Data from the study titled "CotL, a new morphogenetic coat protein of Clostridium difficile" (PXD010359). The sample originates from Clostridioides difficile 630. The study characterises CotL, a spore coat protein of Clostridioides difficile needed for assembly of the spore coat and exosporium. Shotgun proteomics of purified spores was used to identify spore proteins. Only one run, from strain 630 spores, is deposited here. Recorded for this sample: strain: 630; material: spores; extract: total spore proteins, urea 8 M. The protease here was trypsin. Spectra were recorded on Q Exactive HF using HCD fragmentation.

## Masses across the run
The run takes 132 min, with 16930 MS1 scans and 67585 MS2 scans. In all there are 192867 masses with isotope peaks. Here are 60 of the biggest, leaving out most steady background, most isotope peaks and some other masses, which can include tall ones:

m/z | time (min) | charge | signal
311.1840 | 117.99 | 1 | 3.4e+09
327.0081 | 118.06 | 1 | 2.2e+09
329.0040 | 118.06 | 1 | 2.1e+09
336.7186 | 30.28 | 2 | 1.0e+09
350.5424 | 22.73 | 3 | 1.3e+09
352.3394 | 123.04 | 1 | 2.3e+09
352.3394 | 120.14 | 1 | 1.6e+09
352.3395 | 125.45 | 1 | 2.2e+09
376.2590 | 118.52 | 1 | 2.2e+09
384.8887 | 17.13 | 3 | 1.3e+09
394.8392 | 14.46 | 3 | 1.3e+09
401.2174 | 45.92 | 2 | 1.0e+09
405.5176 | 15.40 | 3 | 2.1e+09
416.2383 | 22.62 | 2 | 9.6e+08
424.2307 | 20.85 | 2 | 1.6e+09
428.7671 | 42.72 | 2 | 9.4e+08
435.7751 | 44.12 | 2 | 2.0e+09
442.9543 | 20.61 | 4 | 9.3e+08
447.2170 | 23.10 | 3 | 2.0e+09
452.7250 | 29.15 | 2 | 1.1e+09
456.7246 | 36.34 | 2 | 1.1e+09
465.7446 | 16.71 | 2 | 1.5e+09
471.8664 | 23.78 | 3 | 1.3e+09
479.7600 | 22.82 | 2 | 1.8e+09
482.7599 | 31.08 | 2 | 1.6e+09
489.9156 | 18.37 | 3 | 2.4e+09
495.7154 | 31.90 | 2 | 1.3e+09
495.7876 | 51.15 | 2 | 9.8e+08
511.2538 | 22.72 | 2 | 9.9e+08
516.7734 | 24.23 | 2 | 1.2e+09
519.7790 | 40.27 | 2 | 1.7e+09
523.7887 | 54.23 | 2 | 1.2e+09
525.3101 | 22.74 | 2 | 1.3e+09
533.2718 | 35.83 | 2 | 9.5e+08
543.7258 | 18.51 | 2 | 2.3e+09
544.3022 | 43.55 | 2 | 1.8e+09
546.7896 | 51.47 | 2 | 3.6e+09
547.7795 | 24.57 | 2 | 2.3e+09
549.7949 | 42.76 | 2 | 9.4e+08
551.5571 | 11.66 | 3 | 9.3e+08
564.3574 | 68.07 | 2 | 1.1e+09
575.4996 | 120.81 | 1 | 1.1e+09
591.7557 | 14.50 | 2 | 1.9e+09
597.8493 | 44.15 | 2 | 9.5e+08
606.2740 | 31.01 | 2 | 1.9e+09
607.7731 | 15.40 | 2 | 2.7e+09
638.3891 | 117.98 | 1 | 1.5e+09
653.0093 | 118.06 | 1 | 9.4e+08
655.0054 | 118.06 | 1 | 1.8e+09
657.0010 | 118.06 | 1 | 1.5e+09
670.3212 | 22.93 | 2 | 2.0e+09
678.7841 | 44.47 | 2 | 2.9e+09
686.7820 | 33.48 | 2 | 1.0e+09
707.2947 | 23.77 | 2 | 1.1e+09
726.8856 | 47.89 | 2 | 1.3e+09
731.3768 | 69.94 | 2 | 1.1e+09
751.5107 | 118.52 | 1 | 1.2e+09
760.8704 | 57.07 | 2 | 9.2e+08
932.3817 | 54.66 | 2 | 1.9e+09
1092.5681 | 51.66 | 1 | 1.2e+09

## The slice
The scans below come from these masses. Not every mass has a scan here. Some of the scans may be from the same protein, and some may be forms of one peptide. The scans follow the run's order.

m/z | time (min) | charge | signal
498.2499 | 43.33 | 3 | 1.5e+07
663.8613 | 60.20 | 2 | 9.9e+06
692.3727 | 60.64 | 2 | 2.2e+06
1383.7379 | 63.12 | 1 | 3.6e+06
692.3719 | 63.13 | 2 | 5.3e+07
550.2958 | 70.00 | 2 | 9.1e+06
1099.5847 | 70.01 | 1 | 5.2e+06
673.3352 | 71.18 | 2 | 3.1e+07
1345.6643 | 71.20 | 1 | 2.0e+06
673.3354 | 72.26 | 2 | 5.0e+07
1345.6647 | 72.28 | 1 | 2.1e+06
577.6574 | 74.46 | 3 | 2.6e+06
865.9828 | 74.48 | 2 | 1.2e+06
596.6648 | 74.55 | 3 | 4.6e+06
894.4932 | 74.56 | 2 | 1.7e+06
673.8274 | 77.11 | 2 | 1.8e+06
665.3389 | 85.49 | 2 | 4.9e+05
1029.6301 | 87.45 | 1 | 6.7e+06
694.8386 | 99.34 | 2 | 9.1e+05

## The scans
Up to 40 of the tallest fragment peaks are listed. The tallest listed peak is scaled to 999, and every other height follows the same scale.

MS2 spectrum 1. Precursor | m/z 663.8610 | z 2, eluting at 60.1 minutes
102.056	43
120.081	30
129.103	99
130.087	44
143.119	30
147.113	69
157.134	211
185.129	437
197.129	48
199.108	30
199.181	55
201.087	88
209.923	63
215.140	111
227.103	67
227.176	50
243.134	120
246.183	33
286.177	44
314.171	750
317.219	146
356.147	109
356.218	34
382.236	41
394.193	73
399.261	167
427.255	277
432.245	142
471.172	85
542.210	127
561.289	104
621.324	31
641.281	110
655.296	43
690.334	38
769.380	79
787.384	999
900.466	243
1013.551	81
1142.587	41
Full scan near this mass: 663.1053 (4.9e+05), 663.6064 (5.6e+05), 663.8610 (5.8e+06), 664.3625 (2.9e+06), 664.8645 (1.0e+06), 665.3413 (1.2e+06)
Labelled peaks: imm. E at 102.056; y1-H2O at 129.103; y1-NH3 at 130.087; y1 at 147.113; a2 at 157.134; b2 at 185.129; internal-PE-CO at 199.108; internal-II-CO at 199.181; internal-AE at 201.087; internal-EI-CO at 215.140; internal-PE at 227.103; internal-II at 227.176; internal-EI at 243.134; y2 at 246.183; a3 at 286.177; b3 at 314.171; y3 at 317.219; internal-PEE at 356.147; internal-EII at 356.218; y7++ at 394.193; a4 at 399.261; b4 at 427.255; y4 at 432.245; internal-PEED at 471.172; internal-PEEDA at 542.210; y5 at 561.289; internal-PEEDAV at 641.281; y6 at 690.334; y7-H2O at 769.380; y7 at 787.384; y8 at 900.466; y9 at 1013.551; y10 at 1142.587
Call: LAEIIPEEDAVK, probability 0.99

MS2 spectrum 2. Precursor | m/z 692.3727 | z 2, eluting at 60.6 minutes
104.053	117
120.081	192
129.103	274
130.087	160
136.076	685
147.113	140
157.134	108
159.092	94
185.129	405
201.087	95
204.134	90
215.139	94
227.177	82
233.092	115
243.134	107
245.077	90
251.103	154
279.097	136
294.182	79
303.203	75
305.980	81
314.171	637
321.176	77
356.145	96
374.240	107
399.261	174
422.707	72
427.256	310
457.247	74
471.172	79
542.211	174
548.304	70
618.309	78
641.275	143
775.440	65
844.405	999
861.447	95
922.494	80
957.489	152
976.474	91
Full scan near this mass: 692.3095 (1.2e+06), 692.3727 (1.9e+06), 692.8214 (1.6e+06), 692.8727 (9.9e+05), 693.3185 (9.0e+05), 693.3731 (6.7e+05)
Labelled peaks: no assignments
Call: unidentified

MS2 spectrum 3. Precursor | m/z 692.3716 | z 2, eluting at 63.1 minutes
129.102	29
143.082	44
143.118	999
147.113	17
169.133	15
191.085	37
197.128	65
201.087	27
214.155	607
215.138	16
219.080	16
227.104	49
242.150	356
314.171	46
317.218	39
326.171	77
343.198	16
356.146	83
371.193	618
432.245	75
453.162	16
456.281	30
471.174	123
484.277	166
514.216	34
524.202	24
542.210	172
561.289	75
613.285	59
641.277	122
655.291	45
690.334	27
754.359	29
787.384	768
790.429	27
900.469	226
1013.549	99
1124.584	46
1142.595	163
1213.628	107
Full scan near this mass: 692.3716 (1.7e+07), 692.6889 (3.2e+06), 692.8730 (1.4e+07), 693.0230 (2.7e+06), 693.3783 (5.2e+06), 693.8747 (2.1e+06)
Compared with scan 1, the neutral mass is about 57.02 Da heavier. Shared peaks include scan 1's y3, y4, y5, y6, y7, y8, y9 and y10. Shifted by that mass: that scan's b2 to 242.150, b3 to 371.193, b4 to 484.277.
Labelled peaks: y1-H2O at 129.102; a1 at 143.118; y1 at 147.113; internal-AE at 201.087; a2 at 214.155; internal-PE at 227.104; b2 at 242.150; internal-AEI at 314.171; y3 at 317.218; a3 at 343.198; internal-PEE at 356.146; b3 at 371.193; y4 at 432.245; a4 at 456.281; internal-PEED at 471.174; b4 at 484.277; internal-PEEDA at 542.210; y5 at 561.289; internal-PEEDAV at 641.277; y6 at 690.334; y7 at 787.384; y8 at 900.469; y9 at 1013.549; y10-H2O at 1124.584; y10 at 1142.595; y11 at 1213.628
Call: [Carbamidomethyl]-LAEIIPEEDAVK, probability 0.85 / other, probability 0.15

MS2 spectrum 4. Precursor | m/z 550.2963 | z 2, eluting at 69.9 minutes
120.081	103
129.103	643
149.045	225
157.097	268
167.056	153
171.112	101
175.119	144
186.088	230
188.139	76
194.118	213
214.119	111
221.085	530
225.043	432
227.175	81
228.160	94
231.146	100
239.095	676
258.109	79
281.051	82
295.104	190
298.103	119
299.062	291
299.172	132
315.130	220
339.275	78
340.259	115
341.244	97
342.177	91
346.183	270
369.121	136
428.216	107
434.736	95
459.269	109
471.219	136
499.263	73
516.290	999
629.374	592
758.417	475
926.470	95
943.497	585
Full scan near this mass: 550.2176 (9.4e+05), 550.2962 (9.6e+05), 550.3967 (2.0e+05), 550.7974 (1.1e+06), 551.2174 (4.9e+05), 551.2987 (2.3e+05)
Labelled peaks: a1 at 129.103; b1 at 157.097; internal-IG at 171.112; y1 at 175.119; internal-GQ at 186.088; b2 at 214.119; internal-QE at 258.109; internal-GQE at 315.130; b3 at 342.177; y3 at 346.183; internal-GQEI at 428.216; y8-H2O++ at 434.736; y4 at 459.269; b4 at 471.219; y5-NH3 at 499.263; y5 at 516.290; y6 at 629.374; y7 at 758.417; y9-NH3 at 926.470; y9 at 943.497
Call: [Carbamyl]-LGQEIGLGNR, probability 0.90

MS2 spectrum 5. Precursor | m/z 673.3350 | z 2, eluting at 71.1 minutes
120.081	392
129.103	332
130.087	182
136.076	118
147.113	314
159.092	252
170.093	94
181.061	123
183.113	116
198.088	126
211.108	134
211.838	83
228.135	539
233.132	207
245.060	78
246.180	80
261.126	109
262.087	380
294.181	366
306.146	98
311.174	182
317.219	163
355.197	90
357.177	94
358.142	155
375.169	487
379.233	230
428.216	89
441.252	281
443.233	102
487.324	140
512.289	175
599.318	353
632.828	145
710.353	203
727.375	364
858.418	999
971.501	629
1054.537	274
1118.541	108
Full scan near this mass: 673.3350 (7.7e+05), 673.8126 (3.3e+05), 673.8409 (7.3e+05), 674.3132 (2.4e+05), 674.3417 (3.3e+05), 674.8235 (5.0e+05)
Labelled peaks: imm. F at 120.081; y1-H2O at 129.103; y1-NH3 at 130.087; y1 at 147.113; b2-NH3 at 211.108; b2 at 228.135; internal-M[Oxidation]I-CO at 233.132; internal-M[Oxidation]I at 261.126; internal-NM[Oxidation] at 262.087; y2 at 294.181; internal-SAF at 306.146; b3-CH4SO at 311.174; b3-NH3 at 358.142; b3 at 375.169; y3 at 441.252; y4 at 512.289; y5 at 599.318; y6-NH3 at 710.353; y6 at 727.375; y7 at 858.418; y8 at 971.501; y9-CH4SO at 1054.537; y9 at 1118.541
Call: INM[Oxidation]IMQSAFFK, probability 0.99

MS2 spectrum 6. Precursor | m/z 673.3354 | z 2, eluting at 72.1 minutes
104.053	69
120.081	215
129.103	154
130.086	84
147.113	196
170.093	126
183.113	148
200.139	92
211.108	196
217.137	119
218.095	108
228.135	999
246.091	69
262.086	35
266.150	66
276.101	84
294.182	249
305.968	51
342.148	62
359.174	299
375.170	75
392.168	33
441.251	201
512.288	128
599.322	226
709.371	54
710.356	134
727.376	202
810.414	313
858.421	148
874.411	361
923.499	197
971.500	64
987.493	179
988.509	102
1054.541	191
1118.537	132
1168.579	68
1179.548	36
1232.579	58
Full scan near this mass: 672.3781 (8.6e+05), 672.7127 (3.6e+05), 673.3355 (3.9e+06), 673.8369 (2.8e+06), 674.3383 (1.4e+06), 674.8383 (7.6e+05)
The same precursor as scan 5. A modification may sit on another residue here, which would move the fragments between the two sites. The peaks in common include that scan's b2, y1, y2, y3, y4, y5, y6 and y9.
Labelled peaks: imm. M at 104.053; imm. F at 120.081; y1-H2O at 129.103; y1-NH3 at 130.086; y1 at 147.113; a2 at 200.139; b2-NH3 at 211.108; internal-NM-CO at 218.095; b2 at 228.135; internal-NM at 246.091; internal-M[Oxidation]Q at 276.101; y2 at 294.182; b3-NH3 at 342.148; b3 at 359.174; internal-MIM[Oxidation] at 392.168; y3 at 441.251; y4 at 512.288; y5 at 599.322; y6-H2O at 709.371; y6-NH3 at 710.356; y6 at 727.376; y7-CH4SO at 810.414; y7 at 874.411; y8-CH4SO at 923.499; y8 at 987.493; y9-CH4SO at 1054.541; y9 at 1118.537; y10-CH4SO at 1168.579; y10 at 1232.579
Call: INMIM[Oxidation]QSAFFK, probability 0.85 / INM[Oxidation]IMQSAFFK, probability 0.10
Localization is not certain.

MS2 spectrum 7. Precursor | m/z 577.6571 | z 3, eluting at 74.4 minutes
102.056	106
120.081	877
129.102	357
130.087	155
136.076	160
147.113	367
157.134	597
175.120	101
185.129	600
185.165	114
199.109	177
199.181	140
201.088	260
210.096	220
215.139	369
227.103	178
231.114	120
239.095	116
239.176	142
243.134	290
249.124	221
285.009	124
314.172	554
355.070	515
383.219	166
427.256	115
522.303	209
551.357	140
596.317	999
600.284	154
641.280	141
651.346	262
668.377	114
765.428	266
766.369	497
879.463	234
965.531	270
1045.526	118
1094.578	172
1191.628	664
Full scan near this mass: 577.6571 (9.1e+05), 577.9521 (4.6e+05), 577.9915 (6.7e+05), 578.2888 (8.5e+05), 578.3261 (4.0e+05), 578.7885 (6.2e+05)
Against scan 1, the neutral mass is about 404.24 Da heavier. Shared peaks include scan 1's b2, b3, b4 and y1. Shifted by that mass, divided by the ion's charge: scan 1's y5 to 965.531 (y8 here), y6 to 1094.578 (y9 here), y7 to 1191.628 (y10 here), y7++ to 596.317 (y10++ here).
Labelled peaks: imm. E at 102.056; y1-H2O at 129.102; y1-NH3 at 130.087; imm. Y at 136.076; y1 at 147.113; a2 at 157.134; b2 at 185.129; internal-PE-CO at 199.109; internal-AE at 201.088; internal-EI-CO at 215.139; internal-PE at 227.103; internal-EI at 243.134; b3 at 314.172; b4 at 427.256; y4 at 551.357; y10++ at 596.317; internal-PEEDAV at 641.280; y8 at 965.531; y9 at 1094.578; y10 at 1191.628
Call: LAEIIPEEDAVKYLK, probability 0.99

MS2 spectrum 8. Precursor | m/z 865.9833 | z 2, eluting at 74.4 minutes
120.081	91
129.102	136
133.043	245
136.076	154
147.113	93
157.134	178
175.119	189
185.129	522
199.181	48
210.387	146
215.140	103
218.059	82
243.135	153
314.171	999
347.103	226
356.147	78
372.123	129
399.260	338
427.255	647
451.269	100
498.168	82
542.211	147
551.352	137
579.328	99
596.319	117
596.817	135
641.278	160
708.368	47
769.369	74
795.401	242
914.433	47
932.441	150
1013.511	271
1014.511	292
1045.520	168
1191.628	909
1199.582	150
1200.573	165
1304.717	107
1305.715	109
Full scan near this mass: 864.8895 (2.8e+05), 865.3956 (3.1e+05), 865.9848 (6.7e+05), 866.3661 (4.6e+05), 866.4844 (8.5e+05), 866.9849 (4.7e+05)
Same neutral mass as scan 7, at another charge and at about the same time. Shared peaks include that scan's b2, b3, b4, y1, y4, y10 and y10++.
Labelled peaks: y1-H2O at 129.102; imm. Y at 136.076; y1 at 147.113; a2 at 157.134; b2 at 185.129; internal-EI-CO at 215.140; internal-EI at 243.135; b3 at 314.171; internal-PEE at 356.147; a4 at 399.260; b4 at 427.255; internal-PEEDA at 542.211; y4 at 551.352; y10++ at 596.319; y10++ isotope at 596.817; internal-PEEDAV at 641.278; y10 at 1191.628; y11 at 1304.717; y11 isotope at 1305.715
Call: LAEIIPEEDAVKYLK, probability 0.90

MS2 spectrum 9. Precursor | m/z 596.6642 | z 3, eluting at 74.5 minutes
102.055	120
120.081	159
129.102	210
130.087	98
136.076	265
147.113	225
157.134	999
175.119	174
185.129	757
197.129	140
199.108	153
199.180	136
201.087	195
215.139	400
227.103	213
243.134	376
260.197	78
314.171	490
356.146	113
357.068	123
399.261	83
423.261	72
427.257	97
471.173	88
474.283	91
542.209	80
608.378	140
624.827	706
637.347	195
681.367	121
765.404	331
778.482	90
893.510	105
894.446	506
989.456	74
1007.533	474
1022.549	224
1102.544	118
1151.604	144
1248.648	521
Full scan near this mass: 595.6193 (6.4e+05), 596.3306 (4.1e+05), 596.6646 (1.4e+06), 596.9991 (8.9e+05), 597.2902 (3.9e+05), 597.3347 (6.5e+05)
Against scan 8, the neutral mass is about 57.02 Da heavier. Shared peaks include that scan's b2, b3, b4 and y1. Moved by the same mass, divided by the ion's charge: that scan's y4 to 608.378, y10 to 1248.648, y10++ to 624.827.
Labelled peaks: imm. E at 102.055; y1-H2O at 129.102; y1-NH3 at 130.087; imm. Y at 136.076; y1 at 147.113; a2 at 157.134; b2 at 185.129; internal-PE-CO at 199.108; internal-AE at 201.087; internal-EI-CO at 215.139; internal-PE at 227.103; internal-EI at 243.134; y2 at 260.197; b3 at 314.171; internal-PEE at 356.146; a4 at 399.261; y3 at 423.261; b4 at 427.257; internal-PEED at 471.173; internal-PEEDA at 542.209; y4 at 608.378; y10++ at 624.827; y11++ at 681.367; y6 at 778.482; y7 at 893.510; y8 at 1022.549; y9 at 1151.604; y10 at 1248.648
Call: LAEIIPEEDAVK[Carbamidomethyl]YLK, probability 0.90

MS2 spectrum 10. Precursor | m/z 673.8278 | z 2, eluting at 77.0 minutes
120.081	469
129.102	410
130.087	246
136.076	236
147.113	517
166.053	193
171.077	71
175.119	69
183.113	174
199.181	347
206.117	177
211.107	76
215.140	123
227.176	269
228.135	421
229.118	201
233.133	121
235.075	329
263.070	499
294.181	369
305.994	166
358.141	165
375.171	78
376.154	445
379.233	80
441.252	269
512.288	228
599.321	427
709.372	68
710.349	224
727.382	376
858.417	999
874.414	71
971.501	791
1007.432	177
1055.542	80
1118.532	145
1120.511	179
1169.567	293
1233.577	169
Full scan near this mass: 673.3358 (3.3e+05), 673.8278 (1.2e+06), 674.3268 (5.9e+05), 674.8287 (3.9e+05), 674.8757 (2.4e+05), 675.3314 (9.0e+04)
Relative to scan 6, the neutral mass is about 0.98 Da heavier. Recurring here: that scan's y1, y2, y3, y4, y5, y6 and y9. Shifted by that mass: scan 6's b2 to 229.118, y10 to 1233.577.
Labelled peaks: imm. F at 120.081; y1-H2O at 129.102; y1-NH3 at 130.087; y1 at 147.113; b2-H2O at 211.107; b2 at 229.118; internal-N[Deamidated]M[Oxidation]-CO at 235.075; internal-N[Deamidated]M[Oxidation] at 263.070; y2 at 294.181; b3-H2O at 358.141; b3 at 376.154; y3 at 441.252; y4 at 512.288; y5 at 599.321; y6-H2O at 709.372; y6-NH3 at 710.349; y6 at 727.382; y7 at 858.417; y8 at 971.501; y9 at 1118.532; y10-CH4SO at 1169.567; y10 at 1233.577
Call: IN[Deamidated]M[Oxidation]IMQSAFFK, probability 0.98

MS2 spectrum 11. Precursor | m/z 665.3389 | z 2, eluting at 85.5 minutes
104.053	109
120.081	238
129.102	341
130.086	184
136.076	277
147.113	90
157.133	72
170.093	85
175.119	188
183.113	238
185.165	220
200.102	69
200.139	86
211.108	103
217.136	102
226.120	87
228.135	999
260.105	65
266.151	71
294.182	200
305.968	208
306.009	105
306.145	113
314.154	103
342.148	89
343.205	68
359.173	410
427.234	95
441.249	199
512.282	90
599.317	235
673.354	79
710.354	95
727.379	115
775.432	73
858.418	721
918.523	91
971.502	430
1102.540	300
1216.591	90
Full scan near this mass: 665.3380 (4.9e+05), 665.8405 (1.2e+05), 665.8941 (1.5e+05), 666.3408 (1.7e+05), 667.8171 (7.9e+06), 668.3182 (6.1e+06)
Relative to scan 5, the neutral mass is about 15.99 Da lighter. Recurring here: scan 5's y1, y2, y3, y4, y5, y6, y7 and y8. Shifted by that mass: scan 5's b3 to 359.173, y9 to 1102.540.
Labelled peaks: imm. M at 104.053; imm. F at 120.081; y1-H2O at 129.102; y1-NH3 at 130.086; y1 at 147.113; a2 at 200.139; b2-NH3 at 211.108; b2 at 228.135; internal-MQ at 260.105; y2 at 294.182; internal-SAF at 306.145; b3-NH3 at 342.148; b3 at 359.173; y3 at 441.249; y4 at 512.282; y5 at 599.317; y6-NH3 at 710.354; y6 at 727.379; y7 at 858.418; y8 at 971.502; y9 at 1102.540; y10 at 1216.591
Call: INMIMQSAFFK, probability 0.99

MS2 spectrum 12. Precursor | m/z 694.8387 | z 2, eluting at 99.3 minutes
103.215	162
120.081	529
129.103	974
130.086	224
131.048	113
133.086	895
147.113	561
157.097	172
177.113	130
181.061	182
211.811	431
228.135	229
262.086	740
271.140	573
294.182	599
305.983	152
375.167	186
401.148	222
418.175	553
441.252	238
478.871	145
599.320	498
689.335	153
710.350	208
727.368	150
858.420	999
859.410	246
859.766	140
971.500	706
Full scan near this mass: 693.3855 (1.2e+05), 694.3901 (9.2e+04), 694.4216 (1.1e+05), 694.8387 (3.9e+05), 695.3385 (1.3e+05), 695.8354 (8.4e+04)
Against scan 6, the neutral mass is about 43.01 Da heavier. Shared peaks include that scan's y1, y2, y3 and y5. Shifted by that mass: that scan's b2 to 271.140.
Labelled peaks: imm. F at 120.081; a1 at 129.103; y1-NH3 at 130.086; y1 at 147.113; b1 at 157.097; internal-NM[Oxidation] at 262.086; b2 at 271.140; y2 at 294.182; internal-NM[Oxidation]I at 375.167; b3-NH3 at 401.148; b3 at 418.175; y3 at 441.252; y5 at 599.320; y6-NH3 at 710.350; y7 at 858.420; y8 at 971.500
Call: [Carbamyl]-INM[Oxidation]IMQSAFFK, probability 0.85 / other, probability 0.15

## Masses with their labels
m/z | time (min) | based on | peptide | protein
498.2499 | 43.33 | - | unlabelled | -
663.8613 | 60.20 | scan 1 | LAEIIPEEDAVK | pfo
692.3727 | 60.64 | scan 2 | unlabelled | -
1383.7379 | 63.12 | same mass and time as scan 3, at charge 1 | [Carbamidomethyl]-LAEIIPEEDAVK | pfo
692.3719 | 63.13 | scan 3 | [Carbamidomethyl]-LAEIIPEEDAVK | pfo
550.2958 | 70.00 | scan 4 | [Carbamyl]-LGQEIGLGNR | pfo
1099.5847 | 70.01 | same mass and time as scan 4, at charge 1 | [Carbamyl]-LGQEIGLGNR | pfo
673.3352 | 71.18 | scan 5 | INM[Oxidation]IMQSAFFK | pfo
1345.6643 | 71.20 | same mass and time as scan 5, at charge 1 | INM[Oxidation]IMQSAFFK | pfo
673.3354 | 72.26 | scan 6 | INMIM[Oxidation]QSAFFK (site uncertain) | pfo
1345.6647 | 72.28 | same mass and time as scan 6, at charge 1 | INMIM[Oxidation]QSAFFK (site uncertain) | pfo
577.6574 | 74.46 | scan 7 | LAEIIPEEDAVKYLK | pfo
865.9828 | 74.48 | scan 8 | LAEIIPEEDAVKYLK | pfo
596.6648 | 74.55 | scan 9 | LAEIIPEEDAVK[Carbamidomethyl]YLK | pfo
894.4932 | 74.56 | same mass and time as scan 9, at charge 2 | LAEIIPEEDAVK[Carbamidomethyl]YLK | pfo
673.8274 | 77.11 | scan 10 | IN[Deamidated]M[Oxidation]IMQSAFFK | pfo
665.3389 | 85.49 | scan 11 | INMIMQSAFFK | pfo
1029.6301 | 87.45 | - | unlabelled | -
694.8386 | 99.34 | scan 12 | [Carbamyl]-INM[Oxidation]IMQSAFFK | pfo

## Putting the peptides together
- Scans 1, 3, 4, 5, 6, 7, 8, 9, 10, 11 and 12: 4 peptides of Pyruvate:ferredoxin oxidoreductase (pfo, Q183B6). These scans cover residues 547-582 of its 1179 residues.